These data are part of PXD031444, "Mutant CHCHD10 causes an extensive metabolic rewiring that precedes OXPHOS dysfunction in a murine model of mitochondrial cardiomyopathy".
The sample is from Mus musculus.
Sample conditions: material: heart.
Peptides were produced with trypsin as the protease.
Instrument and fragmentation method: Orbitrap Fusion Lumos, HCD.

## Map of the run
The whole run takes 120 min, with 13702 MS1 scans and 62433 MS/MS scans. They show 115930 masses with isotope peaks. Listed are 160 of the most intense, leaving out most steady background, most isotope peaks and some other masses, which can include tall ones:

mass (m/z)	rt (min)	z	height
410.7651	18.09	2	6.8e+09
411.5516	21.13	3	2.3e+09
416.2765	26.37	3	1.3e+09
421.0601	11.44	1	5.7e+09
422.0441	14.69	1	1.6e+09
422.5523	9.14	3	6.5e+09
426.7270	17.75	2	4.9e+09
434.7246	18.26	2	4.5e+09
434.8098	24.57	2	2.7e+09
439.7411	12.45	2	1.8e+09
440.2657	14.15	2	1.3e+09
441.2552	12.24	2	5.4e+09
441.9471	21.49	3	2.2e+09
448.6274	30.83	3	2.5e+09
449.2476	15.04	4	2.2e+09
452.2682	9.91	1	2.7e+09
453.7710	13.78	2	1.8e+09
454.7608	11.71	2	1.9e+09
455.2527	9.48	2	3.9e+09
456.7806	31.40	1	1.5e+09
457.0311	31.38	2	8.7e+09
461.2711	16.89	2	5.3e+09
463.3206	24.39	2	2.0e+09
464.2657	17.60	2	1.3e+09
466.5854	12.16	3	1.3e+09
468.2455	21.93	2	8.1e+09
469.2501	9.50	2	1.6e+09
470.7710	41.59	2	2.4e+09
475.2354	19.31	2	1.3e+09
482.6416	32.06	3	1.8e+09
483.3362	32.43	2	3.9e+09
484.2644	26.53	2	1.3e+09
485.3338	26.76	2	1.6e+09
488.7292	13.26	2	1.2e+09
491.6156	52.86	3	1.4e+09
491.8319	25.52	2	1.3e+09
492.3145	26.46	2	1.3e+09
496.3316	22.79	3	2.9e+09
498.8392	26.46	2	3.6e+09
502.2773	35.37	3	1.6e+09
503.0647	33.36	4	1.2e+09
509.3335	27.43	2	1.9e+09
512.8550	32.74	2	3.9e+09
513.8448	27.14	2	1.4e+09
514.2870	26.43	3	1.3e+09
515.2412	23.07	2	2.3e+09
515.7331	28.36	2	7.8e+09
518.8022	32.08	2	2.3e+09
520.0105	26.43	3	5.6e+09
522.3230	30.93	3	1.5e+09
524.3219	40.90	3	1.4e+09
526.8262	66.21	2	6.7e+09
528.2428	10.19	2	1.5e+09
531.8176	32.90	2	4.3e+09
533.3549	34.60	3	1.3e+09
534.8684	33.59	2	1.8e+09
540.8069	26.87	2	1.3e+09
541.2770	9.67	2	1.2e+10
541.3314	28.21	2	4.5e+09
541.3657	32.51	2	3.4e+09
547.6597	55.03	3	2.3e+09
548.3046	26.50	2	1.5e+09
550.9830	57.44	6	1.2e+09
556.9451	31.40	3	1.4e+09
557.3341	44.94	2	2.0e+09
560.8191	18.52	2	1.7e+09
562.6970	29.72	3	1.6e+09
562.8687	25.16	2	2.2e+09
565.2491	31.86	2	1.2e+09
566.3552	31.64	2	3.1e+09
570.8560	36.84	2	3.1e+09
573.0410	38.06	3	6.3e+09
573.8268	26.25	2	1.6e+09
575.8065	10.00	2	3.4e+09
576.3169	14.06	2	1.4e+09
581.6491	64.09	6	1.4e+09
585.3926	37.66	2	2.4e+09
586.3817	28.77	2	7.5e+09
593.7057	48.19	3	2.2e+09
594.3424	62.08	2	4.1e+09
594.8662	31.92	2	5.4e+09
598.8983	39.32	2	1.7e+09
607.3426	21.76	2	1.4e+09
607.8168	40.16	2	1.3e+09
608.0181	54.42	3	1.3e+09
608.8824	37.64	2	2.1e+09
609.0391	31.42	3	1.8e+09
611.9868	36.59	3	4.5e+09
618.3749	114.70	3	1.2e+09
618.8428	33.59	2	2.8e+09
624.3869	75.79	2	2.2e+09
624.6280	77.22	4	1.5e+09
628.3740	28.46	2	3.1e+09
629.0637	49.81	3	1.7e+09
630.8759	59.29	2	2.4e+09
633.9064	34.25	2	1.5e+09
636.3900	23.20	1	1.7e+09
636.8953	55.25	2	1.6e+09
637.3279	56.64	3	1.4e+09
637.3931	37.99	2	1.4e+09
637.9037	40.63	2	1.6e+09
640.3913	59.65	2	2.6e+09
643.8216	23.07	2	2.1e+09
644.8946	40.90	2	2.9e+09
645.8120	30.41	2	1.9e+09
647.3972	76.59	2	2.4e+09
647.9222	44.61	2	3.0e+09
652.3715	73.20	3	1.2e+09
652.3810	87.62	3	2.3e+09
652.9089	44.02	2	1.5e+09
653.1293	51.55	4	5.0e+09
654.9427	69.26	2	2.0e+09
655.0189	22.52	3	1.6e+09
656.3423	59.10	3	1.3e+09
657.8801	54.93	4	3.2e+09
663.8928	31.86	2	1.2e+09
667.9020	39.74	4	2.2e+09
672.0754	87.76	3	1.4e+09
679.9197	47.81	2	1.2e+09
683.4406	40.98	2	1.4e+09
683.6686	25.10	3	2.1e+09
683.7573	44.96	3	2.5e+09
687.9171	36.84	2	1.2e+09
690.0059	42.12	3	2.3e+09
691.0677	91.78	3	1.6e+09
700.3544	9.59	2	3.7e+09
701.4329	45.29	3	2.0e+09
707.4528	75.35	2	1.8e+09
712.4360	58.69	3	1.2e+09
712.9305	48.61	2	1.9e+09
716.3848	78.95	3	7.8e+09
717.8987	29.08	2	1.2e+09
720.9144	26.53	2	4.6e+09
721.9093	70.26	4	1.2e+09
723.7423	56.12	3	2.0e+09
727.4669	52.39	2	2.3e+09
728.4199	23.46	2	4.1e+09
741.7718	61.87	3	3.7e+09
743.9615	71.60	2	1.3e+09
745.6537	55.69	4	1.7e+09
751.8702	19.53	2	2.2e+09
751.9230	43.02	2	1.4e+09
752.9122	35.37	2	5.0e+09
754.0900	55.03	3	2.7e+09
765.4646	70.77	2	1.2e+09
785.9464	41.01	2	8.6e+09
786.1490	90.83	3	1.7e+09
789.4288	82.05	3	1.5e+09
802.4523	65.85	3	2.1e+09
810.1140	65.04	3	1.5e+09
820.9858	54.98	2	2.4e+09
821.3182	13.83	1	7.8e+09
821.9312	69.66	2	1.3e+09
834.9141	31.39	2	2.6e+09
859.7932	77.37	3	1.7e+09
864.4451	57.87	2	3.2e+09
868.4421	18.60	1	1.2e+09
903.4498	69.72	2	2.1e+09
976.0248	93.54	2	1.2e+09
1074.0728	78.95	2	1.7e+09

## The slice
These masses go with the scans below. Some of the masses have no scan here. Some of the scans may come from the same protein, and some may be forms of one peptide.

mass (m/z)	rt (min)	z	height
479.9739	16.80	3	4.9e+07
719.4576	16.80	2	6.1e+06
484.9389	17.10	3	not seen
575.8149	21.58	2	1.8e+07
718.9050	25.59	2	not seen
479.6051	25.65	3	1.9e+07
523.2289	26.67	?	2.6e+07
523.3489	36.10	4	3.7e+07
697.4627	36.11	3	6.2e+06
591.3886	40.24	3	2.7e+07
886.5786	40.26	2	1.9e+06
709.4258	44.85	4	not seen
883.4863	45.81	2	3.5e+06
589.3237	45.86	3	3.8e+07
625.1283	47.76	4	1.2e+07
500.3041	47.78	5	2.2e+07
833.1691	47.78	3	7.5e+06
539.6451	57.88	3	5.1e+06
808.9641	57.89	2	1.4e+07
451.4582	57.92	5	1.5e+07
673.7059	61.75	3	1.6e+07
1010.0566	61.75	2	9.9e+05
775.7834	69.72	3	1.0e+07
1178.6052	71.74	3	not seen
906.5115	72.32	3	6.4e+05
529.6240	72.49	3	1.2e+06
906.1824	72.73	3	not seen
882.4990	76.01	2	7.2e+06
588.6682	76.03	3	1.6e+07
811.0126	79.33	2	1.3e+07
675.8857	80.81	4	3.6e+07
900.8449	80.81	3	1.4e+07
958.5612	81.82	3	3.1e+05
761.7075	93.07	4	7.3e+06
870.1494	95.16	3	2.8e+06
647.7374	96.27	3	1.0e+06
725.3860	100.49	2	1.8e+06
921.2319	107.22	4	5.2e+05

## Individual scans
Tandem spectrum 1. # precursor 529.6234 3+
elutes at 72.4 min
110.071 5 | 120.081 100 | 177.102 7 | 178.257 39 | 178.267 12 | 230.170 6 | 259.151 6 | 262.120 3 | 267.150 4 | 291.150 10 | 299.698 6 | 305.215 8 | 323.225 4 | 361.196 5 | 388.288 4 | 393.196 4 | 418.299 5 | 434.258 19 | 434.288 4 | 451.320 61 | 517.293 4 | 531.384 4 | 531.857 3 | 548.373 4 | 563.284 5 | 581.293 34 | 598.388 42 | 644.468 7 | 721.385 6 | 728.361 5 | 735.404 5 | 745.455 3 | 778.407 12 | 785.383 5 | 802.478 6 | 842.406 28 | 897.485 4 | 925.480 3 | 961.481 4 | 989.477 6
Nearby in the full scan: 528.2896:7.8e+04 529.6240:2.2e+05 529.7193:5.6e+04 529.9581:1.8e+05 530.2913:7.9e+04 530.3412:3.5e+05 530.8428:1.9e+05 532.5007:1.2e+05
Labelled peaks: 451.320 = y1, 598.388 = y2, 299.698 = y2++, 745.455 = y3, 802.478 = y4, 434.258 = b1, 581.293 = b2, 728.361 = b3, 785.383 = b4, 842.406 = b5, 989.477 = b6, 517.293 = b2-CH4SO, 563.284 = b2-H2O, 721.385 = b4-CH4SO, 778.407 = b5-CH4SO, 925.480 = b6-CH4SO, 961.481 = a6, 262.120 = int(FGG), 120.081 = F immonium, 305.215 = cleaved tag
Likeliest peptide: (+304.21)-EM(+15.99)FGGFFK(+304.21)
Confidence in the match: 99%

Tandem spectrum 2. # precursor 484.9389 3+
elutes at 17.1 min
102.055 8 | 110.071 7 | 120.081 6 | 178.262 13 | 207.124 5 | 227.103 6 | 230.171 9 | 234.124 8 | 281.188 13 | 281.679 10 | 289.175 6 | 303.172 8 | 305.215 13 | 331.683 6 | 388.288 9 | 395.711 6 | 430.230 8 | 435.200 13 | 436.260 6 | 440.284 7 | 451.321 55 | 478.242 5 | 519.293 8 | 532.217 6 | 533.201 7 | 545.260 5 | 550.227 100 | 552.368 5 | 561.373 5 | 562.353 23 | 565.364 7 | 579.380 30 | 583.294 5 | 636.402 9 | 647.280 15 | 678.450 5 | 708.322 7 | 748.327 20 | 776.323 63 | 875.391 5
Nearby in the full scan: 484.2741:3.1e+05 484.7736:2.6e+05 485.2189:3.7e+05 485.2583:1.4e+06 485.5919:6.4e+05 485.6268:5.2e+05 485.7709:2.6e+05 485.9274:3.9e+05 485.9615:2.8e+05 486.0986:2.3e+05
Labelled peaks: 451.321 = y1, 565.364 = y2, 636.402 = y3, 436.260 = b1, 583.294 = b2, 519.293 = b2-CH4SO, 110.071 = H immonium, 305.215 = cleaved tag
Likeliest peptide: (+304.21)-MM(+15.99)PHANK(+304.21)
Confidence in the match: 90%
Not ruled out: (+304.21)-M(+15.99)MPHANK(+304.21) - 5%
Positional isomers that this scan does not fully resolve.

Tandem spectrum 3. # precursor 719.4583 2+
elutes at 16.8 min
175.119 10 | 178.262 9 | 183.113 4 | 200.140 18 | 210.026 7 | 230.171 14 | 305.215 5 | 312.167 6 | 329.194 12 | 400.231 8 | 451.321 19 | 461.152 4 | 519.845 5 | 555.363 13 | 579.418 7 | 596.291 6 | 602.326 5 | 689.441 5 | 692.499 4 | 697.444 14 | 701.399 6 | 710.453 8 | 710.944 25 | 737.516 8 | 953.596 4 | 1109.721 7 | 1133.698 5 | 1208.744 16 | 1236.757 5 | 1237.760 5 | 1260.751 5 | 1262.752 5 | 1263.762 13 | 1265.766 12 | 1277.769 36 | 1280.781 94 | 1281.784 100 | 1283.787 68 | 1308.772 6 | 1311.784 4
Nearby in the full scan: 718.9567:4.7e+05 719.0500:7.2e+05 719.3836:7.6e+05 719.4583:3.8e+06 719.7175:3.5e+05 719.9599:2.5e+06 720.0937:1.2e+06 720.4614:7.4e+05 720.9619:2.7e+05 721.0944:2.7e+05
Labelled peaks: 175.119 = y1, 329.194 = y3, 400.231 = y4, 602.326 = y6, 701.399 = y7, 737.516 = b1, 519.845 = b4++, 1109.721 = b5, 555.363 = b5++, 312.167 = y3-NH3, 710.453 = precursor-H2O++, 710.944 = precursor-NH3++, 305.215 = cleaved tag
Likeliest peptide: (+304.21)-K(+304.21)VTTAPGR
Confidence in the match: 99%

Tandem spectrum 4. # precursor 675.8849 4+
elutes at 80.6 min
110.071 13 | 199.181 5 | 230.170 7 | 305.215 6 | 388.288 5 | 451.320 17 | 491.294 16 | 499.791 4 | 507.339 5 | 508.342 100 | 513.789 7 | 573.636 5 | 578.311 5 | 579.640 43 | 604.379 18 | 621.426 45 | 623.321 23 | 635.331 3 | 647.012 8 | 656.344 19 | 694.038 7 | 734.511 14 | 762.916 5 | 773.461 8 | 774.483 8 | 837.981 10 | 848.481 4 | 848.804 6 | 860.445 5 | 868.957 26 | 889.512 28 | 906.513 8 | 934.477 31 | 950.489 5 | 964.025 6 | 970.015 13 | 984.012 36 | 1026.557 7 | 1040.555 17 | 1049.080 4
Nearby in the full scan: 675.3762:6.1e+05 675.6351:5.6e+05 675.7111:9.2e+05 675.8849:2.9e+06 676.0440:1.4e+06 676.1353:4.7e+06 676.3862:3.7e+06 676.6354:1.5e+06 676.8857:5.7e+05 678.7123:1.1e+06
Labelled peaks: 451.320 = y1, 508.342 = y2, 621.426 = y3, 734.511 = y4, 773.461 = y11++, 837.981 = y12++, 906.513 = y13++, 964.025 = y14++, 1049.080 = y16++, 491.294 = b1, 604.379 = b2, 774.483 = b4, 889.512 = b5, 513.789 = b6++, 578.311 = b7++, 635.331 = b8++, 762.916 = b10++, 868.957 = b12++, 579.640 = b12+++, 934.477 = b13++, 623.321 = b13+++, 984.012 = b14++, 656.344 = b14+++, 1040.555 = b15++, 694.038 = b15+++, 860.445 = b12-NH3++, 110.071 = H immonium, 305.215 = cleaved tag
Likeliest peptide: (+304.21)-WLAVDHENVRPDMVLLGK(+304.21)
Confidence in the match: 99%

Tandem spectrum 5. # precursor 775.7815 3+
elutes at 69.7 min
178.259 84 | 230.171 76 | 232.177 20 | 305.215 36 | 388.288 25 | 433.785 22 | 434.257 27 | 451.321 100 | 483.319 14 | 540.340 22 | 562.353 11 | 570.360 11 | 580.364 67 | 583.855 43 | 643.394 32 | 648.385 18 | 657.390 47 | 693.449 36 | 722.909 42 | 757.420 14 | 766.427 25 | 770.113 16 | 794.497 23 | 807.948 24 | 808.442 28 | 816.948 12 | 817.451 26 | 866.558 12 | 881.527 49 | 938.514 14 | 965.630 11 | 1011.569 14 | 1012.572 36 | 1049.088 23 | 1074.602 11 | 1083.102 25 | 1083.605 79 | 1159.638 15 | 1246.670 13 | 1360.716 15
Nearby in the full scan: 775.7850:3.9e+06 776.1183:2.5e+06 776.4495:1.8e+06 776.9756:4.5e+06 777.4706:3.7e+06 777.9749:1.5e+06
Labelled peaks: 451.321 = y1, 580.364 = y2, 693.449 = y3, 794.497 = y4, 881.527 = y5, 1012.572 = y6, 1159.638 = y7, 1246.670 = y8, 1360.716 = y9, 434.257 = b1, 866.558 = b2, 433.785 = b2++, 965.630 = b3, 483.319 = b3++, 540.340 = b4++, 583.855 = b5++, 657.390 = b6++, 722.909 = b7++, 766.427 = b8++, 816.948 = b9++, 562.353 = y2-H2O, 648.385 = b6-H2O++, 757.420 = b8-H2O++, 807.948 = b9-H2O++, 808.442 = b9-NH3++, 770.113 = precursor-NH3+++, 305.215 = cleaved tag
Likeliest peptide: (+304.21)-EK(+304.21)VNSFMSTLEK(+304.21)
Confidence in the match: 99%

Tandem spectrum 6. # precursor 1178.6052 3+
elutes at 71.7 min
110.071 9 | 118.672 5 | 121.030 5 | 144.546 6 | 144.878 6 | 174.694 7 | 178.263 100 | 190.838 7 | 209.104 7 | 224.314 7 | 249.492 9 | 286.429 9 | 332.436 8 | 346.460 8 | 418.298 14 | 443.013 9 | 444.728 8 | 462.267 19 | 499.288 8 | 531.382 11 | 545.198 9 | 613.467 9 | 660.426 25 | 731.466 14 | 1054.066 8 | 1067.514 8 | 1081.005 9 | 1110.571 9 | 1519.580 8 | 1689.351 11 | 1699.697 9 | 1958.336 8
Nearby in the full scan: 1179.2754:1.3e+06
Labelled peaks: 462.267 = y4, 418.298 = b1, 531.382 = b2, 660.426 = b3, 731.466 = b4, 499.288 = b6++, 1067.514 = b16++, 110.071 = H immonium
Likeliest peptide: (+304.21)-LLEAHEEQNVDSYTEAVK(+304.21)EYDSISR
Confidence in the match: 90%

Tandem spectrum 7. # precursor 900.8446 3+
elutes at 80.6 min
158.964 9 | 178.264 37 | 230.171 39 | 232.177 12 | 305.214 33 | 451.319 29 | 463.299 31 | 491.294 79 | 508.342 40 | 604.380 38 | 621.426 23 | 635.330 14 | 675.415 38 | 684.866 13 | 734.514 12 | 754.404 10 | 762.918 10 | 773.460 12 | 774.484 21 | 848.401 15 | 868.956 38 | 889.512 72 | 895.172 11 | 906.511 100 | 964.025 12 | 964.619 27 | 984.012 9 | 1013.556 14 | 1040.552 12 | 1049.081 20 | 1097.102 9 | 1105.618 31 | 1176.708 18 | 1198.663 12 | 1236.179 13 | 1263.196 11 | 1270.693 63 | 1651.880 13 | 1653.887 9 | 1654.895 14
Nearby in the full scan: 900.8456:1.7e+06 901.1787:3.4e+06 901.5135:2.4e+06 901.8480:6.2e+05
The same neutral mass as scan 4, in a different charge state and at about the same time. Shared peaks include scan 4's y1, y2, y3, y4, y11++, y13++, y14++ and y16++.
Labelled peaks: 451.319 = y1, 508.342 = y2, 621.426 = y3, 734.514 = y4, 964.619 = y6, 1176.708 = y8, 773.460 = y11++, 906.511 = y13++, 964.025 = y14++, 1013.556 = y15++, 1049.081 = y16++, 1105.618 = y17++, 491.294 = b1, 604.380 = b2, 675.415 = b3, 774.484 = b4, 889.512 = b5, 635.330 = b8++, 684.866 = b9++, 762.918 = b10++, 868.956 = b12++, 984.012 = b14++, 1040.552 = b15++, 1097.102 = b16++, 754.404 = b10-NH3++, 463.299 = a1, 895.172 = precursor-NH3+++, 305.214 = cleaved tag
Likeliest peptide: (+304.21)-WLAVDHENVRPDMVLLGK(+304.21)
Confidence in the match: 99%

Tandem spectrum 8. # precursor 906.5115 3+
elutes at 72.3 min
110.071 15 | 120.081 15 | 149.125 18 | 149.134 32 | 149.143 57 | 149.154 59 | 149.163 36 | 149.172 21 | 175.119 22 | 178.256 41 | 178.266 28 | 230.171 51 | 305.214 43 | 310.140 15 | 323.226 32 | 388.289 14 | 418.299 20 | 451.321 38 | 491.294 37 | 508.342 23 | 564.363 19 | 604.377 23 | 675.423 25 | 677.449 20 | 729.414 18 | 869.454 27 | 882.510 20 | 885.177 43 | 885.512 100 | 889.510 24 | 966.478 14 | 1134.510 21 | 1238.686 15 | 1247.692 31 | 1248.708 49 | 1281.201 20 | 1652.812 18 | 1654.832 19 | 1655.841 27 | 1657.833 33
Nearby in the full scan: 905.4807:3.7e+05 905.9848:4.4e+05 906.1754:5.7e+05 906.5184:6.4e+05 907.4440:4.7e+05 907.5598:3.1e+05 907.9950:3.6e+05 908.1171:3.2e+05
Labelled peaks: 451.321 = y1, 508.342 = y2, 491.294 = b1, 604.377 = b2, 675.423 = b3, 889.510 = b5, 110.071 = H immonium, 305.214 = cleaved tag
Likeliest peptide: (+304.21)-WLAVDHENVRPDM(+15.99)VLLGK(+304.21) as its M+1 isotope
Confidence in the match: 65%
Not ruled out: (+304.21)-WLAVDH(+15.99)ENVRPDMVLLGK(+304.21) as its M+1 isotope - 5%; (+304.21)-WLAVDHEN(+0.98)VRPDM(+15.99)VLLGK(+304.21) - 5%

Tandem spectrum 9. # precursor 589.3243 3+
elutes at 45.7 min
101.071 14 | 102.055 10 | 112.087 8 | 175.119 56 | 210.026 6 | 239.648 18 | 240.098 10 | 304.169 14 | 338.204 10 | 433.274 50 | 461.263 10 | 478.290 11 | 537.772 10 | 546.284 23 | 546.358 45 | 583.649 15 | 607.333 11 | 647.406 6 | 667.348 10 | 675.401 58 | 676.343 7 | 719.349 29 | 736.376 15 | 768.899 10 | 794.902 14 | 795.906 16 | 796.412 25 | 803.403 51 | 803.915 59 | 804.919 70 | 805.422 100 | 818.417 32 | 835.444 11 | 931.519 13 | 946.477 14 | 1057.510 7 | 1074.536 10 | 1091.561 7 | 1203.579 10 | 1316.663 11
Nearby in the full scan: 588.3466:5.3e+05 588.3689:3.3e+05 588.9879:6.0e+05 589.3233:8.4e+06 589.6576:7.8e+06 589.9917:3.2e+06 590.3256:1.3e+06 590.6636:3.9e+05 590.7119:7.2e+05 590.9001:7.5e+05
Labelled peaks: 175.119 = y1, 478.290 = y3, 239.648 = y3++, 607.333 = y4, 304.169 = y4++, 736.376 = y5, 835.444 = y6, 1091.561 = y8, 546.284 = y8++, 667.348 = y10++, 433.274 = b1, 546.358 = b2, 675.401 = b3, 931.519 = b5, 461.263 = y3-NH3, 719.349 = y5-NH3, 818.417 = y6-NH3, 946.477 = y7-NH3, 1074.536 = y8-NH3, 537.772 = y8-NH3++, 1203.579 = y9-NH3, 1316.663 = y10-NH3, 647.406 = a3, 583.649 = precursor-NH3+++, 101.071 = Q immonium, 102.055 = E immonium, 112.087 = R-NH3 immonium
Likeliest peptide: (+304.21)-QLEQQVEEFRR
Confidence in the match: 99%

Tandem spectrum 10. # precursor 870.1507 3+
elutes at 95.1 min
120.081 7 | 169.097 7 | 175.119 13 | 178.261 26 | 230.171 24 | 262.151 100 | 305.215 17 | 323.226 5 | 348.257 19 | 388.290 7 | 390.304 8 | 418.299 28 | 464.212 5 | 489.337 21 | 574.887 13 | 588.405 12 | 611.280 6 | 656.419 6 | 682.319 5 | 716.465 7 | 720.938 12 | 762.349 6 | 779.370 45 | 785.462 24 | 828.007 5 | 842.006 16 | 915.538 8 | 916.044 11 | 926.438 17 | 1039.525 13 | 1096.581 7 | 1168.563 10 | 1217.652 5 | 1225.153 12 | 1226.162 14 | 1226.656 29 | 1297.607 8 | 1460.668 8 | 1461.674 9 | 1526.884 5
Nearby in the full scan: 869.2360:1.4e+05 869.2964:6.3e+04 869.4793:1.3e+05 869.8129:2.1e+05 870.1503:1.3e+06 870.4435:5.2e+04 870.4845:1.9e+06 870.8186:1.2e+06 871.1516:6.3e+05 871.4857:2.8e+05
Labelled peaks: 175.119 = y1, 262.151 = y2, 464.212 = y4, 611.280 = y5, 682.319 = y6, 779.370 = y7, 926.438 = y8, 1039.525 = y9, 1168.563 = y10, 1297.607 = y11, 1460.668 = y12, 418.299 = b1, 489.337 = b2, 588.405 = b3, 716.465 = b4, 574.887 = b5++, 656.419 = b6++, 720.938 = b7++, 785.462 = b8++, 842.006 = b9++, 915.538 = b10++, 762.349 = y7-NH3, 390.304 = a1, 169.097 = int(PA), 120.081 = F immonium, 305.215 = cleaved tag, 916.044 = b10++ 13C, 1461.674 = y12 13C
Likeliest peptide: (+304.21)-LAVQK(+304.21)YEELFPAFSDSR
Confidence in the match: 99%

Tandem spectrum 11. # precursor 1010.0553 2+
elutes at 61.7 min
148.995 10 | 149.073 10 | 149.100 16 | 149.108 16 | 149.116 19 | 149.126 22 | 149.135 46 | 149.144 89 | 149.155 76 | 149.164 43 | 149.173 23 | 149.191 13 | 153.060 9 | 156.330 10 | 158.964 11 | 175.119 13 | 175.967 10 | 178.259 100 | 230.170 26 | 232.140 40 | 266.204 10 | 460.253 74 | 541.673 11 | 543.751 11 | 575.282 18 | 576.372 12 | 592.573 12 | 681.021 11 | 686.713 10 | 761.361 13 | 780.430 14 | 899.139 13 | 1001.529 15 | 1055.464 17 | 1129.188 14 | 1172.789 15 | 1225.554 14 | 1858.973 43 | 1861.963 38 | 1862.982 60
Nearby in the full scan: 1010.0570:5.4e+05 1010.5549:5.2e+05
Labelled peaks: 175.119 = y1, 232.140 = y2, 460.253 = y4, 575.282 = y5, 761.361 = y6, 1055.464 = y8, 1225.554 = y10, 780.430 = b8++, 1001.529 = precursor-NH3++
Likeliest peptide: (+304.21)-GK(+304.21)GIYMWDVEGR
Confidence in the match: 99%

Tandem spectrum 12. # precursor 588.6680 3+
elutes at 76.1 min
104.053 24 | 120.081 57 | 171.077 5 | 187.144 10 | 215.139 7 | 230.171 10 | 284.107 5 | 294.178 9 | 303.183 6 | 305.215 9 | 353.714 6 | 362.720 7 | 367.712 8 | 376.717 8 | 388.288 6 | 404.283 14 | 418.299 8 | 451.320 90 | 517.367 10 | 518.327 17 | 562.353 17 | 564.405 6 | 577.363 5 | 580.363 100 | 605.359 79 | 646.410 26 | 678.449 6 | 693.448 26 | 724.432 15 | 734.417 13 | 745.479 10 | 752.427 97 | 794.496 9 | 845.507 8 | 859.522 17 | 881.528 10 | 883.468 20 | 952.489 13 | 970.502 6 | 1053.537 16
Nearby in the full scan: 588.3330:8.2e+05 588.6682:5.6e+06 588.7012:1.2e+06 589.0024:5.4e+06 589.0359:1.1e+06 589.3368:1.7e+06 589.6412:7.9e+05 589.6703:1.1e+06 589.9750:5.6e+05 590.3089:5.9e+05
Against scan 5, the neutral mass is about 561.34 Da lighter. The peaks in common include that scan's y1, y2, y3, y4 and y5. Shifted by that mass: that scan's b3 to 404.283 (b1 here).
Labelled peaks: 451.320 = y1, 580.363 = y2, 693.448 = y3, 794.496 = y4, 881.528 = y5, 404.283 = b1, 518.327 = b2, 605.359 = b3, 752.427 = b4, 883.468 = b5, 970.502 = b6, 562.353 = y2-H2O, 734.417 = b4-H2O, 952.489 = b6-H2O, 1053.537 = b7-H2O, 577.363 = a3, 724.432 = a4, 187.144 = int(TL-CO), 215.139 = int(TL), 104.053 = M immonium, 120.081 = F immonium, 305.215 = cleaved tag
Likeliest peptide: (+304.21)-VNSFMSTLEK(+304.21)
Confidence in the match: 99%
Probably mixed in: (+304.21)-LVEVNLNNIK(+304.21) (3+), giving 517.367 = b2, 564.405 = y2, 646.410 = b3, 678.449 = y3, 745.479 = b4, 859.522 = b5

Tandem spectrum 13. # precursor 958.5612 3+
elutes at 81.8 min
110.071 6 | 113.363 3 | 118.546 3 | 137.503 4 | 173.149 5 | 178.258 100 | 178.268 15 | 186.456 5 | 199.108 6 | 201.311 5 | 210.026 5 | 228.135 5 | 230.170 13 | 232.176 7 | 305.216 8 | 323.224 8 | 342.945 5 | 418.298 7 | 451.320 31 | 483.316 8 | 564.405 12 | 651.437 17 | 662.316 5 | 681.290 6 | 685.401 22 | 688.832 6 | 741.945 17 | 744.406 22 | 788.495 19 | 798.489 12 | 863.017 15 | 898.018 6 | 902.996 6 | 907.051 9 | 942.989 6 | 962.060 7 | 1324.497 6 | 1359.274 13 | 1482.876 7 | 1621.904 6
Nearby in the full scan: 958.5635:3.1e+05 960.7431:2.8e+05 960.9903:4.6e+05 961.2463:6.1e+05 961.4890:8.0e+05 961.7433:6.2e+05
Labelled peaks: 451.320 = y1, 564.405 = y2, 651.437 = y3, 788.495 = y4, 418.298 = b1, 483.316 = b3++, 685.401 = b6++, 1482.876 = b7, 741.945 = b7++, 798.489 = b8++, 962.060 = b11++, 110.071 = H immonium, 305.216 = cleaved tag
Likeliest peptide: (+304.21)-IK(+304.21)DEFQLLQAQYHSLK(+304.21)
Confidence in the match: 99%

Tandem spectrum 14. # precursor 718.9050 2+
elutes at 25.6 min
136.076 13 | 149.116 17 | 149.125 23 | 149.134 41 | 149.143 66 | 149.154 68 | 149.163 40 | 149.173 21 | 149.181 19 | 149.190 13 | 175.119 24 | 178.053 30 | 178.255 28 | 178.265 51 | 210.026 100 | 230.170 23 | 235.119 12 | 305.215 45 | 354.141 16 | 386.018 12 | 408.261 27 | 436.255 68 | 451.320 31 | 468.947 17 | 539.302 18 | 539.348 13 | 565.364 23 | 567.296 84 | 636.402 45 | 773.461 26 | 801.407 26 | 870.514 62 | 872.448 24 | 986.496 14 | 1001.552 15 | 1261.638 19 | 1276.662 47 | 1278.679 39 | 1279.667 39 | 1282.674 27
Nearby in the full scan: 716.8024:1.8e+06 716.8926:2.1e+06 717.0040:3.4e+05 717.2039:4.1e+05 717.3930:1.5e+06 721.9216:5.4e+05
Relative to scan 2, this peptide measures about 16.00 Da lighter. Recurring here: that scan's b1, y1, y2 and y3. Moved by the same mass: that scan's b2 to 567.296.
Labelled peaks: 451.320 = y1, 565.364 = y2, 636.402 = y3, 773.461 = y4, 870.514 = y5, 1001.552 = y6, 436.255 = b1, 567.296 = b2, 801.407 = b4, 872.448 = b5, 986.496 = b6, 408.261 = a1, 539.302 = a2, 305.215 = cleaved tag
Likeliest peptide: (+304.21)-MMPHANK(+304.21)
Confidence in the match: 99%

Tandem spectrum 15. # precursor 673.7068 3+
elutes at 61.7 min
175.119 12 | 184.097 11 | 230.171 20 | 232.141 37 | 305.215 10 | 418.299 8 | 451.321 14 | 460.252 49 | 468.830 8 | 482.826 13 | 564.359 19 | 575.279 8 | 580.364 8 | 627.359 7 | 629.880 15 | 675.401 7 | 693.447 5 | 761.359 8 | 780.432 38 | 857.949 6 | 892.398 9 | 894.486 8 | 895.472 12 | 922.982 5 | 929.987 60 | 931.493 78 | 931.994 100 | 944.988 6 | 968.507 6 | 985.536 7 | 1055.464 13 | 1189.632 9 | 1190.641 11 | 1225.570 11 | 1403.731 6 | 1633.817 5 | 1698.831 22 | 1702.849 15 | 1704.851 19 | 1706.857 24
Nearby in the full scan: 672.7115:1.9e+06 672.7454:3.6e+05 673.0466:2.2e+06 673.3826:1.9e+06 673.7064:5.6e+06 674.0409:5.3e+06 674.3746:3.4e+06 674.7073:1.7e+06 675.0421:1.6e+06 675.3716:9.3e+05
The same neutral mass as scan 11, at another charge and at about the same time. The peaks in common include that scan's b8++, y1, y2, y4, y5, y6, y8 and y10.
Labelled peaks: 175.119 = y1, 232.141 = y2, 460.252 = y4, 575.279 = y5, 761.359 = y6, 892.398 = y7, 1055.464 = y8, 1225.570 = y10, 482.826 = b4++, 564.359 = b5++, 629.880 = b6++, 780.432 = b8++, 894.486 = b10++, 305.215 = cleaved tag
Likeliest peptide: (+304.21)-GK(+304.21)GIYMWDVEGR
Confidence in the match: 99%

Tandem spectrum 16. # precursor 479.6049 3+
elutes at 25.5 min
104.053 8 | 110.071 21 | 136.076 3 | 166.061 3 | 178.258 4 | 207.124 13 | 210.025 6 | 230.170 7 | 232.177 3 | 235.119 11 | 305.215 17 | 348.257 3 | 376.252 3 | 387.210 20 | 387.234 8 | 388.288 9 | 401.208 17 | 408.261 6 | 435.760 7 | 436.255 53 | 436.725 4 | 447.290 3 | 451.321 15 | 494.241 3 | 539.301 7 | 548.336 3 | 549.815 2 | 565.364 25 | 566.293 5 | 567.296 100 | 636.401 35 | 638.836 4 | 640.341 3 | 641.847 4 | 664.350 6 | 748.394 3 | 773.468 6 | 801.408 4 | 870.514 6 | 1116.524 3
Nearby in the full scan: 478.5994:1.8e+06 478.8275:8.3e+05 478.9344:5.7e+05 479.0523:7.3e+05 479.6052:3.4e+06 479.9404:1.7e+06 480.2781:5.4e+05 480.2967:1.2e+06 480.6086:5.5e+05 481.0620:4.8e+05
The same neutral mass as scan 14, in a different charge state and at about the same time. Shared peaks include scan 14's b1, b2, b4, y1, y2, y3 and y5.
Labelled peaks: 451.321 = y1, 565.364 = y2, 636.401 = y3, 387.234 = y4++, 870.514 = y5, 435.760 = y5++, 436.255 = b1, 567.296 = b2, 664.350 = b3, 801.408 = b4, 401.208 = b4++, 436.725 = b5++, 548.336 = y2-NH3, 408.261 = a1, 539.301 = a2, 207.124 = int(PH-CO), 235.119 = int(PH), 104.053 = M immonium, 110.071 = H immonium, 305.215 = cleaved tag
Likeliest peptide: (+304.21)-MMPHANK(+304.21)
Confidence in the match: 99%

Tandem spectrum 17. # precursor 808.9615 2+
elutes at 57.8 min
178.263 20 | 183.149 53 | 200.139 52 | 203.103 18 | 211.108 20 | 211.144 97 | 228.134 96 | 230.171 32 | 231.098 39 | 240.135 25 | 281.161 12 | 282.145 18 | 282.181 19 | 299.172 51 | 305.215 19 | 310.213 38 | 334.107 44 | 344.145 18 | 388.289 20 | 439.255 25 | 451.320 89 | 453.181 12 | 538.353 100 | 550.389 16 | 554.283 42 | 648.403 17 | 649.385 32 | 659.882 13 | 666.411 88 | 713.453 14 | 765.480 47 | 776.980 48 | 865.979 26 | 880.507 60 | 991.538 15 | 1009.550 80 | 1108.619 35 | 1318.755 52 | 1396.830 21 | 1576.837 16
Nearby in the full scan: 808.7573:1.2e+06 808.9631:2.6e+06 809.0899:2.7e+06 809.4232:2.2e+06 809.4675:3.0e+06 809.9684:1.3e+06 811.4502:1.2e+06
Labelled peaks: 451.320 = y1, 538.353 = y2, 666.411 = y3, 765.480 = y4, 880.507 = y5, 1009.550 = y6, 1108.619 = y7, 1318.755 = y9, 659.882 = y9++, 228.134 = b2, 299.172 = b3, 648.403 = y3-H2O, 649.385 = y3-NH3, 991.538 = y6-H2O, 211.108 = b2-NH3, 281.161 = b3-H2O, 282.145 = b3-NH3, 200.139 = a2, 183.149 = int(PL-CO), 211.144 = int(PL), 282.181 = int(LAP), 310.213 = int(PLV), 344.145 = int(VED), 439.255 = int(PLVE), 554.283 = int(PLVED), 305.215 = cleaved tag
Likeliest peptide: NLAPLVEDVQSK(+304.21)
Confidence in the match: 99%

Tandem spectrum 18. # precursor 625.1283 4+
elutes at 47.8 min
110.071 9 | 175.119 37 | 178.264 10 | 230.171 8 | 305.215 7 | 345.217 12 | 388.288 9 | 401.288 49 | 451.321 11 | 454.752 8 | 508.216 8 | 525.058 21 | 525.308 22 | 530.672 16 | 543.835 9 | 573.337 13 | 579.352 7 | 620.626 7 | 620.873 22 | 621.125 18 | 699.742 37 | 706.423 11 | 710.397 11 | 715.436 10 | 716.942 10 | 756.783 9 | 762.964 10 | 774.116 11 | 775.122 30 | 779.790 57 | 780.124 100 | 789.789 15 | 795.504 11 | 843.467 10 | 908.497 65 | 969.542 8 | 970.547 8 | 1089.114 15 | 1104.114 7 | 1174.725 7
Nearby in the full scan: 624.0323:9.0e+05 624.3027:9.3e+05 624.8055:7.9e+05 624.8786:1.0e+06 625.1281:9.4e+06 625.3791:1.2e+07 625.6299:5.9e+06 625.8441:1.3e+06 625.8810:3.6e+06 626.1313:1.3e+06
Labelled peaks: 175.119 = y1, 401.288 = y3, 573.337 = y5, 710.397 = y6, 908.497 = y8, 454.752 = y8++, 706.423 = y10++, 762.964 = y11++, 345.217 = b3++, 543.835 = b7++, 579.352 = b8++, 795.504 = b9++, 530.672 = b9+++, 699.742 = b14+++, 843.467 = b5-NH3, 620.626 = precursor-H2O++++, 620.873 = precursor-NH3++++, 508.216 = int(PTHGD), 110.071 = H immonium, 305.215 = cleaved tag, 621.125 = precursor-NH3++++ 13C
Likeliest peptide: (+304.21)-LRDNGLLAK(+304.21)PTHGDIIR
Confidence in the match: 99%

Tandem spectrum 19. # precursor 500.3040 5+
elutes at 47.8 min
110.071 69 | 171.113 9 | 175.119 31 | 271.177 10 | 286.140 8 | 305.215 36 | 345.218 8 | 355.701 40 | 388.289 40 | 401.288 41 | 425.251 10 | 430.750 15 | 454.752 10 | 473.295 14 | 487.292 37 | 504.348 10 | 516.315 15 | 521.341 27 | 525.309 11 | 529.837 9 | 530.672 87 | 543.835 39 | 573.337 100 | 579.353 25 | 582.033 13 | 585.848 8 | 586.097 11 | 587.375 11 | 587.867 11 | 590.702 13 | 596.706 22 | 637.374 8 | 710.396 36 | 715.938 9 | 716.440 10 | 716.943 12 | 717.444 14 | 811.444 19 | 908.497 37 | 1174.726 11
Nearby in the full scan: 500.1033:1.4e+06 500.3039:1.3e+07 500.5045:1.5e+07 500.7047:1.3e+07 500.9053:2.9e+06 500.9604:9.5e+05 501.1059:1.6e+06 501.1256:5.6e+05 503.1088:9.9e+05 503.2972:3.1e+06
Same neutral mass as scan 18, in a different charge state and at about the same time. Shared peaks include that scan's b8++, b9+++, y1, y3, y5, y6, y8 and y8++.
Labelled peaks: 175.119 = y1, 401.288 = y3, 516.315 = y4, 573.337 = y5, 710.396 = y6, 355.701 = y6++, 811.444 = y7, 908.497 = y8, 454.752 = y8++, 345.218 = b3++, 430.750 = b5++, 487.292 = b6++, 543.835 = b7++, 579.353 = b8++, 530.672 = b9+++, 596.706 = b11+++, 271.177 = y2-NH3, 171.113 = int(GL), 286.140 = int(GDI), 504.348 = int(AK(+304.21)), 110.071 = H immonium, 305.215 = cleaved tag
Likeliest peptide: (+304.21)-LRDNGLLAK(+304.21)PTHGDIIR
Confidence in the match: 99%

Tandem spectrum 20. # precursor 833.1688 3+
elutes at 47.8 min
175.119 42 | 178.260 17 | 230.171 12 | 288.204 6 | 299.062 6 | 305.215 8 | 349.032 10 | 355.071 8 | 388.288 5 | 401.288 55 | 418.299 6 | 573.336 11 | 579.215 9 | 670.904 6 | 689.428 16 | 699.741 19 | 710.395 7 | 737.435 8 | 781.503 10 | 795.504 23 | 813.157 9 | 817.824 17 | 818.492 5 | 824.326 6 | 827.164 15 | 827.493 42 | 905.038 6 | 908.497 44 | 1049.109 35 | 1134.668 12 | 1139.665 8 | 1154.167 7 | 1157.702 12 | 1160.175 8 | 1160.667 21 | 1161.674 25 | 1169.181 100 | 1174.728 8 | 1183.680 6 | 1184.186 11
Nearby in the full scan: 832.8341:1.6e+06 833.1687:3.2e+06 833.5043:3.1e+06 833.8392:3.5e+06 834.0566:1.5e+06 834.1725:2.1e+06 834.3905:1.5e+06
Same neutral mass as scan 18, in a different charge state and at about the same time. The peaks in common include that scan's b9++, y1, y3, y5, y6 and y8.
Labelled peaks: 175.119 = y1, 288.204 = y2, 401.288 = y3, 573.336 = y5, 710.395 = y6, 908.497 = y8, 670.904 = y9++, 905.038 = y14++, 418.299 = b1, 689.428 = b3, 1157.702 = b8, 795.504 = b9++, 1049.109 = b14++, 827.164 = precursor-H2O+++, 827.493 = precursor-NH3+++, 305.215 = cleaved tag
Likeliest peptide: (+304.21)-LRDNGLLAK(+304.21)PTHGDIIR
Confidence in the match: 99%

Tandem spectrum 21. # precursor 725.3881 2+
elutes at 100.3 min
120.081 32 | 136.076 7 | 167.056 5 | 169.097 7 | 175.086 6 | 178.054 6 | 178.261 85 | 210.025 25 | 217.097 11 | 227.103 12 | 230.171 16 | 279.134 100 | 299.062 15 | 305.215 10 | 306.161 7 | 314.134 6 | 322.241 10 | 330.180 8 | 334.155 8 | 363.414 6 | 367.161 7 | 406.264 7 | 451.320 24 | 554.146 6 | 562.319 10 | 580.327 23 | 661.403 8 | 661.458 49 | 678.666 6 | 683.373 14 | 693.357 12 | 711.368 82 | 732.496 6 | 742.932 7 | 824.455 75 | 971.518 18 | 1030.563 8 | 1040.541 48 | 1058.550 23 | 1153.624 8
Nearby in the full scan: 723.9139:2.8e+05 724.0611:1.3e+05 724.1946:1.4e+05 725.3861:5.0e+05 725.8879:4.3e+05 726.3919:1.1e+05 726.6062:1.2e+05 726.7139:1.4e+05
Labelled peaks: 279.134 = y2, 406.264 = b1, 580.327 = b3, 711.368 = b4, 824.455 = b5, 971.518 = b6, 1058.550 = b7, 562.319 = b3-H2O, 693.357 = b4-H2O, 1040.541 = b7-H2O, 1153.624 = b8-H2O, 683.373 = a4, 1030.563 = a7, 120.081 = F immonium, 136.076 = Y immonium, 305.215 = cleaved tag
Likeliest peptide: (+304.21)-TSSMIFSIPY
Confidence in the match: 99%

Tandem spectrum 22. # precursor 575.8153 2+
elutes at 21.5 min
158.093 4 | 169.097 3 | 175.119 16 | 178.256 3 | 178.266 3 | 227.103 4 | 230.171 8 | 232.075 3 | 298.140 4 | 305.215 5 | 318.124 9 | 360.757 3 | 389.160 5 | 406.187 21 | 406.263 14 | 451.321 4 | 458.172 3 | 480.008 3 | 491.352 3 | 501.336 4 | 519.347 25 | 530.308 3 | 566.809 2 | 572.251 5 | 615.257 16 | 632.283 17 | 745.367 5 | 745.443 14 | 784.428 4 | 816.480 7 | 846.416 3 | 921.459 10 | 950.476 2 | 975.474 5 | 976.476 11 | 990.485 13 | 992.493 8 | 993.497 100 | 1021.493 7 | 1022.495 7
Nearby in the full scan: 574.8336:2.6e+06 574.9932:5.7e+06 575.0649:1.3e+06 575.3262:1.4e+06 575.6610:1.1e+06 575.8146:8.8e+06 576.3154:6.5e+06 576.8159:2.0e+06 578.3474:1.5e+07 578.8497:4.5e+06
Labelled peaks: 175.119 = y1, 406.187 = y3, 632.283 = y5, 745.367 = y6, 406.263 = b1, 519.347 = b2, 745.443 = b4, 816.480 = b5, 158.093 = y1-NH3, 318.124 = y2-NH3, 389.160 = y3-NH3, 615.257 = y5-NH3, 501.336 = b2-H2O, 491.352 = a2, 566.809 = precursor-H2O++, 227.103 = int(PE), 232.075 = int(AC(+57.02)), 298.140 = int(PEA), 458.172 = int(PEAC(+57.02)), 305.215 = cleaved tag
Likeliest peptide: (+304.21)-TIPEAC(+57.02)R
Confidence in the match: 99%

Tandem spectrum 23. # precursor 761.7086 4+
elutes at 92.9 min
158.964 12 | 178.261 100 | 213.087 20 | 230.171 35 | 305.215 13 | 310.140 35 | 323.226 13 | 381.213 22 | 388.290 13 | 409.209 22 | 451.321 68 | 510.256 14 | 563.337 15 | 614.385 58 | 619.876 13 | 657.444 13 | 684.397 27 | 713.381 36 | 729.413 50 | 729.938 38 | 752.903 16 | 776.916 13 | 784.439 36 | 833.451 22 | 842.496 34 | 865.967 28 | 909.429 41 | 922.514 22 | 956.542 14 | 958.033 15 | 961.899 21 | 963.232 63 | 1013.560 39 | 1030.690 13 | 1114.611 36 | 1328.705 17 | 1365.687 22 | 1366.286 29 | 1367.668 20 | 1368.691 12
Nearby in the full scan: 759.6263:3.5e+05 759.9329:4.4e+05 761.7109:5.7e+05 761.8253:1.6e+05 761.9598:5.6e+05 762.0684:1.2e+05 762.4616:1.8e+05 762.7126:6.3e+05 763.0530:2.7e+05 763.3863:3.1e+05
Labelled peaks: 451.321 = y1, 1030.690 = y3, 657.444 = y6++, 563.337 = b4++, 619.876 = b5++, 684.397 = b6++, 784.439 = b8++, 865.967 = b9++, 922.514 = b10++, 958.033 = b11++, 305.215 = cleaved tag
Likeliest peptide: (+304.21)-MK(+304.21)QELEAEYLAVFK(+304.21)K(+304.21)
Confidence in the match: 99%

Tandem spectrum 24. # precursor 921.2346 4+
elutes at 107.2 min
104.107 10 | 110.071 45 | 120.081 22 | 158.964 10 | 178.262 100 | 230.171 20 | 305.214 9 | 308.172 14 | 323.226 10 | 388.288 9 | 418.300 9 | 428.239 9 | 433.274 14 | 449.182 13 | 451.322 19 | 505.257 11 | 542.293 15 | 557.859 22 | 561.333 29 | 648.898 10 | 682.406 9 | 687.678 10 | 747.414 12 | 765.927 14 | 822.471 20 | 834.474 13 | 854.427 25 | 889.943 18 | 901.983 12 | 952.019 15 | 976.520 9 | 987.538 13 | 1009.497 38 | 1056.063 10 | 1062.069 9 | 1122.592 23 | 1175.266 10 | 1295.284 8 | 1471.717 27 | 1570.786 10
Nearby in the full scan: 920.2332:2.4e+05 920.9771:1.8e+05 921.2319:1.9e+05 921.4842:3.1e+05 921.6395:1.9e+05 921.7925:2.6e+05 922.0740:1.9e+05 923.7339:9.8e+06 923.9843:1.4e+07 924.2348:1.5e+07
Labelled peaks: 451.322 = y1, 682.406 = y4, 557.859 = y5++, 765.927 = y8++, 822.471 = y9++, 952.019 = y11++, 987.538 = y12++, 1056.063 = y13++, 433.274 = b1, 561.333 = b2, 747.414 = b3, 1009.497 = b5, 1122.592 = b6, 1471.717 = b9, 1570.786 = b10, 854.427 = b11++, 889.943 = b12++, 308.172 = int(VHA), 449.182 = int(WFD), 110.071 = H immonium, 120.081 = F immonium, 305.214 = cleaved tag
Likeliest peptide: (+304.21)-QQWFDLFSDVHAVC(+57.02)LWDDK(+304.21)GSSK(+304.21) as its M+1 isotope
Confidence in the match: 99%

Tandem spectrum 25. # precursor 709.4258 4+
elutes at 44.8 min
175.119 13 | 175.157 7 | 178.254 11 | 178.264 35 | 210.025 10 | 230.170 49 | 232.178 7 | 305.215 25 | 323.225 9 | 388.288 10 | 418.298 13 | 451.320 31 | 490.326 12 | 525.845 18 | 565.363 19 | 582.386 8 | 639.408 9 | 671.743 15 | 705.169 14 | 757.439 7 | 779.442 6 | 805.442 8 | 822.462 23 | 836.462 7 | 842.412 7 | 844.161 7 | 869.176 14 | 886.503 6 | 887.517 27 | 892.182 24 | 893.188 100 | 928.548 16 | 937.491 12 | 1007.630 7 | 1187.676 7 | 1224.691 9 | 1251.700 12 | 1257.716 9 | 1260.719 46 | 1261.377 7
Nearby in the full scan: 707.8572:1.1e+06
Labelled peaks: 451.320 = y1, 565.363 = y2, 822.462 = y4, 937.491 = y5, 779.442 = y8++, 836.462 = y9++, 418.298 = b1, 490.326 = b3++, 525.845 = b4++, 582.386 = b5++, 639.408 = b6++, 671.743 = b10+++, 757.439 = b12+++, 805.442 = y4-NH3, 705.169 = precursor-NH3++++, 305.215 = cleaved tag
Likeliest peptide: (+304.21)-LK(+304.21)EAINTSK(+304.21)DQENK(+304.21)
Confidence in the match: 99%

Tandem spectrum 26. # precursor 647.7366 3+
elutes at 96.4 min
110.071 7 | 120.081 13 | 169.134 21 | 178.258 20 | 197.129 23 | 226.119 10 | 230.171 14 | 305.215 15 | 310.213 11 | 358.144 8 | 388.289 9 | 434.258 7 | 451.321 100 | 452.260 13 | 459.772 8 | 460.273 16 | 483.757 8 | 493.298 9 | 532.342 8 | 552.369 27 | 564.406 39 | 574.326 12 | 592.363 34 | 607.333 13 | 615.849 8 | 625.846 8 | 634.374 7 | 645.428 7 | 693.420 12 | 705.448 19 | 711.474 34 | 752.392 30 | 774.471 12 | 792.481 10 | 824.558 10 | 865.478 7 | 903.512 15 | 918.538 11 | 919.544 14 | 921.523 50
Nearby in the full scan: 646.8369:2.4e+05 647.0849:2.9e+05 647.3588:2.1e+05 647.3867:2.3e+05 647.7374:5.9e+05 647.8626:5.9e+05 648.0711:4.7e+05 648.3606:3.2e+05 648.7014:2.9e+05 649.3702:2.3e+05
Labelled peaks: 451.321 = y1, 564.406 = y2, 711.474 = y3, 824.558 = y4, 493.298 = b2, 592.363 = b3, 705.448 = b4, 792.481 = b5, 921.523 = b6, 774.471 = b5-H2O, 903.512 = b6-H2O, 169.134 = int(PV-CO), 197.129 = int(PV), 310.213 = int(PVL), 120.081 = F immonium, 305.215 = cleaved tag
Likeliest peptide: (+304.21)-STVLSEPVLFLK(+304.21)
Confidence in the match: 99%

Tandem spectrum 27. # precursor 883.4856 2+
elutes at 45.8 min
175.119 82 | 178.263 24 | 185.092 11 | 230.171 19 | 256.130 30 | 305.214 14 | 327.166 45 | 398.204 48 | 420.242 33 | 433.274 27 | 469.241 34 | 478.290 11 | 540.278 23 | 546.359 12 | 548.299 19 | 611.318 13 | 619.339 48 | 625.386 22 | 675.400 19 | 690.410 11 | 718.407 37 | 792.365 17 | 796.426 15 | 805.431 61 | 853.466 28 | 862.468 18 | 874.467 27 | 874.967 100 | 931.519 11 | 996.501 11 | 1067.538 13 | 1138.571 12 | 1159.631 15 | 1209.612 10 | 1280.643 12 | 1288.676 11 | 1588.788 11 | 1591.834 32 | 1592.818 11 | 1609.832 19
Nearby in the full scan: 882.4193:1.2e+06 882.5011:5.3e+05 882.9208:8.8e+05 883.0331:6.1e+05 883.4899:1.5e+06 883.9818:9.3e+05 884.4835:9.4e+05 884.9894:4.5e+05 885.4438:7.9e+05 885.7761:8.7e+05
The same neutral mass as scan 9, at another charge and at about the same time. Recurring here: scan 9's b1, b2, b3, b5, y1 and y3.
Labelled peaks: 175.119 = y1, 478.290 = y3, 433.274 = b1, 546.359 = b2, 675.400 = b3, 931.519 = b5, 1159.631 = b7, 1288.676 = b8, 1591.834 = b10, 796.426 = b10++, 874.967 = precursor-NH3++, 305.214 = cleaved tag
Likeliest peptide: (+304.21)-QLEQQVEEFRR
Confidence in the match: 99%

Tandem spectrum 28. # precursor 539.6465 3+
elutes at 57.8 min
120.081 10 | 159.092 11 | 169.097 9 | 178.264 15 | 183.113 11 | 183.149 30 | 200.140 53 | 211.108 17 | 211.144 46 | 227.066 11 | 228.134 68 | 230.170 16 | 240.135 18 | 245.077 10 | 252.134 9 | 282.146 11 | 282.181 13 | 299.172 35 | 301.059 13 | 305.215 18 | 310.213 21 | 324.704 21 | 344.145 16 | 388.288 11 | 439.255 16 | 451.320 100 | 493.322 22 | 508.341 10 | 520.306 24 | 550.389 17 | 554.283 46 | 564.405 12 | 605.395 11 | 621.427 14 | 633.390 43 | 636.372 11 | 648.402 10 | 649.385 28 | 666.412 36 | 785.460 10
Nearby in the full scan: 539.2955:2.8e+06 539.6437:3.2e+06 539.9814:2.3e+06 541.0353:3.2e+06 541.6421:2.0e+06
Same neutral mass as scan 17, in a different charge state and at about the same time. The peaks in common include that scan's b2, b3, y1 and y3.
Labelled peaks: 451.320 = y1, 666.412 = y3, 228.134 = b2, 299.172 = b3, 648.402 = y3-H2O, 649.385 = y3-NH3, 324.704 = y3-H2O++, 211.108 = b2-NH3, 282.146 = b3-NH3, 200.140 = a2, 169.097 = int(AP), 183.149 = int(PL-CO), 211.144 = int(PL), 227.066 = int(ED-H2O), 245.077 = int(ED), 282.181 = int(LAP), 310.213 = int(PLV), 344.145 = int(VED), 439.255 = int(PLVE), 554.283 = int(PLVED), 305.215 = cleaved tag
Likeliest peptide: NLAPLVEDVQSK(+304.21)
Confidence in the match: 65%

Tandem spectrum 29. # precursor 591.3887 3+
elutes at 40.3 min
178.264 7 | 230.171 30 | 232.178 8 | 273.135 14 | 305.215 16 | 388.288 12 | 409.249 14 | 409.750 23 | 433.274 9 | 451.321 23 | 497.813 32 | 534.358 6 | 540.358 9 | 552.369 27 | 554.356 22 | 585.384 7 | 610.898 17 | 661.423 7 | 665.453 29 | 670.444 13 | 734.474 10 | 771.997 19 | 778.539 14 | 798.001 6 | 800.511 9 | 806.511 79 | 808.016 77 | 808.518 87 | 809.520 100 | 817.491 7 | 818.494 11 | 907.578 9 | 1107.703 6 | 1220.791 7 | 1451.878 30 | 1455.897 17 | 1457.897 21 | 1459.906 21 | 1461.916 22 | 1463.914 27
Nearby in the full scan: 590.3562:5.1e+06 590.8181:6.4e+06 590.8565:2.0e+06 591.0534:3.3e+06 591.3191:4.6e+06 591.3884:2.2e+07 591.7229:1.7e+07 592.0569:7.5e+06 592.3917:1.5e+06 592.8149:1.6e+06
Labelled peaks: 451.321 = y1, 552.369 = y2, 665.453 = y3, 778.539 = y4, 907.578 = y5, 670.444 = y6++, 433.274 = b1, 497.813 = b3++, 1107.703 = b4, 554.356 = b4++, 1220.791 = b5, 610.898 = b5++, 661.423 = b6++, 534.358 = y2-H2O, 585.384 = precursor-H2O+++, 305.215 = cleaved tag
Likeliest peptide: (+304.21)-QK(+304.21)EILTK(+304.21)
Confidence in the match: 99%

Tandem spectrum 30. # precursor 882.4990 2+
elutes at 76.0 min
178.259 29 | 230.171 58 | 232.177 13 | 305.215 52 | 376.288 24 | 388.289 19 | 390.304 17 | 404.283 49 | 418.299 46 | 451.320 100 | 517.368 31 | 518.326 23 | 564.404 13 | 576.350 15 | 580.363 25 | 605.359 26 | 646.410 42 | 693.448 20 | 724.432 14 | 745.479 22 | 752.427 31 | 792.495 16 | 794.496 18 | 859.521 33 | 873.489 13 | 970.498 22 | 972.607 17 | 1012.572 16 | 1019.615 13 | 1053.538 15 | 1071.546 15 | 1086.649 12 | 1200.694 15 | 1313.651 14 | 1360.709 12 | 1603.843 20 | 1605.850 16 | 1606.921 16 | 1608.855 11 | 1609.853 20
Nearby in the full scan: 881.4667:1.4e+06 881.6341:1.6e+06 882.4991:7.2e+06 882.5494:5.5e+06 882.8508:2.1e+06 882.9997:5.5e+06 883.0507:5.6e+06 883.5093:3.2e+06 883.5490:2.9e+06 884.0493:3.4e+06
Same neutral mass as scan 12, in a different charge state and at about the same time. Shared peaks include that scan's b2, b3, b4, b6, y1, y2, y3 and y4.
Labelled peaks: 451.320 = y1, 580.363 = y2, 693.448 = y3, 794.496 = y4, 1012.572 = y6, 1360.709 = y9, 404.283 = b1, 518.326 = b2, 605.359 = b3, 752.427 = b4, 970.498 = b6, 1071.546 = b7, 1053.538 = b7-H2O, 376.288 = a1, 724.432 = a4, 873.489 = precursor-H2O++, 305.215 = cleaved tag
Likeliest peptide: (+304.21)-VNSFMSTLEK(+304.21)
Confidence in the match: 99%
Probably mixed in: (+304.21)-LVEVNLNNIK(+304.21) (2+), giving 517.368 = b2, 564.404 = y2, 646.410 = b3, 745.479 = b4, 792.495 = y4, 859.521 = b5, 972.607 = b6, 1019.615 = y6, 1086.649 = b7, 1200.694 = b8

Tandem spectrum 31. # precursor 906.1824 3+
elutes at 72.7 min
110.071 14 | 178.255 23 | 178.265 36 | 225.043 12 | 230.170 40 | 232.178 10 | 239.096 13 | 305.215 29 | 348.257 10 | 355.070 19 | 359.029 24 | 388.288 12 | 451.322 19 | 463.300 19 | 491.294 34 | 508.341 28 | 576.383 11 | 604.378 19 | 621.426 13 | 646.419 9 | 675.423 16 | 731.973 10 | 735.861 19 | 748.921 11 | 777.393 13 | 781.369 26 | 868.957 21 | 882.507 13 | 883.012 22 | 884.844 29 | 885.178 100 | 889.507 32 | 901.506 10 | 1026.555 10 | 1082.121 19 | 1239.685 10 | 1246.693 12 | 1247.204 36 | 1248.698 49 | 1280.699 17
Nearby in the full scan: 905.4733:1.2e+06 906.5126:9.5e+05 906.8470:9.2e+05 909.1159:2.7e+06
Against scan 7, this peptide measures about 16.01 Da heavier. Shared peaks include scan 7's b1, b2, b5, b12++, y1, y2 and y3.
Labelled peaks: 451.322 = y1, 508.341 = y2, 621.426 = y3, 491.294 = b1, 604.378 = b2, 889.507 = b5, 868.957 = b12++, 463.300 = a1, 576.383 = a2, 884.844 = precursor-CH4SO+++, 110.071 = H immonium, 305.215 = cleaved tag
Likeliest peptide: (+304.21)-WLAVDHENVRPDM(+15.99)VLLGK(+304.21)
Confidence in the match: 90%

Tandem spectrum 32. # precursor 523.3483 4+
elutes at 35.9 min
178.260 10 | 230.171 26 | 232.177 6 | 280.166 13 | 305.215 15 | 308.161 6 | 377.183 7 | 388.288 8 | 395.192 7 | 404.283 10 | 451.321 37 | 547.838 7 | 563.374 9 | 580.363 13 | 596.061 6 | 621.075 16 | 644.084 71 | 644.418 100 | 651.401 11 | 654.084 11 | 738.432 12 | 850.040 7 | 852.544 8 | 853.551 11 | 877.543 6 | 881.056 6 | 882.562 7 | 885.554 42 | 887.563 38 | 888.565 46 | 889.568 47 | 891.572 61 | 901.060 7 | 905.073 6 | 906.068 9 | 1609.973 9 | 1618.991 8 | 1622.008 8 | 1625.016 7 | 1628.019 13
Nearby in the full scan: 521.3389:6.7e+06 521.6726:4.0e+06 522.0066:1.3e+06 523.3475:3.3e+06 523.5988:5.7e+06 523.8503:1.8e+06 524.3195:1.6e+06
Labelled peaks: 451.321 = y1, 563.374 = y4++, 404.283 = b1, 547.838 = b4++, 305.215 = cleaved tag
Likeliest peptide: (+304.21)-VK(+304.21)EEIK(+304.21)K(+304.21)
Confidence in the match: 90%

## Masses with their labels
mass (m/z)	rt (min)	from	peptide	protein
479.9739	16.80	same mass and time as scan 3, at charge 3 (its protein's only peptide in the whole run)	(+304.21)-K(+304.21)VTTAPGR	Hmga1 (rests on one peptide)
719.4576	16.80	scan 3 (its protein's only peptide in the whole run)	(+304.21)-K(+304.21)VTTAPGR	Hmga1 (rests on one peptide)
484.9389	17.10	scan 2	(+304.21)-MM(+15.99)PHANK(+304.21) (site uncertain)	Apoa4
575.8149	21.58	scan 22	(+304.21)-TIPEAC(+57.02)R	Fbln5
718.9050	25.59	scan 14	(+304.21)-MMPHANK(+304.21)	Apoa4
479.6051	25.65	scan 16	(+304.21)-MMPHANK(+304.21)	Apoa4
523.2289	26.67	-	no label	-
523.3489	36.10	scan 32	(+304.21)-VK(+304.21)EEIK(+304.21)K(+304.21)	Apoa4
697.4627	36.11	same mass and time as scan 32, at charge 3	(+304.21)-VK(+304.21)EEIK(+304.21)K(+304.21)	Apoa4
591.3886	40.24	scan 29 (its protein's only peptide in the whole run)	(+304.21)-QK(+304.21)EILTK(+304.21)	Apoc1 (rests on one peptide)
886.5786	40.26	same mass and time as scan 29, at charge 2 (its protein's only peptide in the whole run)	(+304.21)-QK(+304.21)EILTK(+304.21)	Apoc1 (rests on one peptide)
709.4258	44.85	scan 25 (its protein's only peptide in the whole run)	(+304.21)-LK(+304.21)EAINTSK(+304.21)DQENK(+304.21)	Snap29 (rests on one peptide)
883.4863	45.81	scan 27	(+304.21)-QLEQQVEEFRR	Apoa4
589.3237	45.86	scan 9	(+304.21)-QLEQQVEEFRR	Apoa4
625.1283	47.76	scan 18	(+304.21)-LRDNGLLAK(+304.21)PTHGDIIR	Oat
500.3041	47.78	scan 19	(+304.21)-LRDNGLLAK(+304.21)PTHGDIIR	Oat
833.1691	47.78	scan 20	(+304.21)-LRDNGLLAK(+304.21)PTHGDIIR	Oat
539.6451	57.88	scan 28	NLAPLVEDVQSK(+304.21) (uncertain)	Apoa4, if the peptide is right
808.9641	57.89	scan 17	NLAPLVEDVQSK(+304.21)	Apoa4
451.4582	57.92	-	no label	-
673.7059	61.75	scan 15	(+304.21)-GK(+304.21)GIYMWDVEGR	Oat
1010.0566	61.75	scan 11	(+304.21)-GK(+304.21)GIYMWDVEGR	Oat
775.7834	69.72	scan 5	(+304.21)-EK(+304.21)VNSFMSTLEK(+304.21)	Apoa4
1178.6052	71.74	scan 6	(+304.21)-LLEAHEEQNVDSYTEAVK(+304.21)EYDSISR	Napa
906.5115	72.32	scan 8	(+304.21)-WLAVDHENVRPDM(+15.99)VLLGK(+304.21) as its M+1 isotope (uncertain)	Oat, if the peptide is right
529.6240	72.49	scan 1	(+304.21)-EM(+15.99)FGGFFK(+304.21)	Snx5
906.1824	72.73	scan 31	(+304.21)-WLAVDHENVRPDM(+15.99)VLLGK(+304.21)	Oat
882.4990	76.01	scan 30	(+304.21)-VNSFMSTLEK(+304.21)	Apoa4
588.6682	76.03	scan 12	(+304.21)-VNSFMSTLEK(+304.21)	Apoa4
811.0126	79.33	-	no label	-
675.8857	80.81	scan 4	(+304.21)-WLAVDHENVRPDMVLLGK(+304.21)	Oat
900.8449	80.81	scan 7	(+304.21)-WLAVDHENVRPDMVLLGK(+304.21)	Oat
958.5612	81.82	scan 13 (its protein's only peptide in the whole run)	(+304.21)-IK(+304.21)DEFQLLQAQYHSLK(+304.21)	Tle5 (rests on one peptide)
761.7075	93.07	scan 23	(+304.21)-MK(+304.21)QELEAEYLAVFK(+304.21)K(+304.21)	Snx5
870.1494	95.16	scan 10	(+304.21)-LAVQK(+304.21)YEELFPAFSDSR	Napa
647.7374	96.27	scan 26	(+304.21)-STVLSEPVLFLK(+304.21)	Fahd1
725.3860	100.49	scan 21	(+304.21)-TSSMIFSIPY	Fahd1
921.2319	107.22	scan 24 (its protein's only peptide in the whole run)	(+304.21)-QQWFDLFSDVHAVC(+57.02)LWDDK(+304.21)GSSK(+304.21) as its M+1 isotope	Cul5 (rests on one peptide)

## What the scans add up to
- Scans 1 and 23: 2 peptides of Sorting nexin-5 (Snx5, Q9D8U8). These scans cover residues 124-138 and 181-188 of its 404 residues.
- Scans 2, 5, 9, 12, 14, 16, 17, 27, 30 and 32: 6 peptides of Apolipoprotein A-IV (Apoa4, P06728). These scans cover residues 98-104, 113-119, 266-277, 295-305 and 349-360 of its 395 residues. Scan 28 may belong here too.
- Scans 4, 7, 11, 15, 18, 19, 20 and 31: 3 peptides of Ornithine aminotransferase, mitochondrial (Oat, P29758). These scans cover residues 65-76, 275-292 and 397-413 of its 439 residues. Scan 8 may belong here too.
- Scans 6 and 10: 2 peptides of Alpha-soluble NSF attachment protein (Napa, Q9DB05). These scans cover residues 223-239 and 247-271 of its 295 residues.
- Scans 21 and 26: 2 peptides of Oxaloacetate tautomerase FAHD1, mitochondrial (Fahd1, Q8R0F8). These scans cover residues 33-44 and 159-168 of its 221 residues.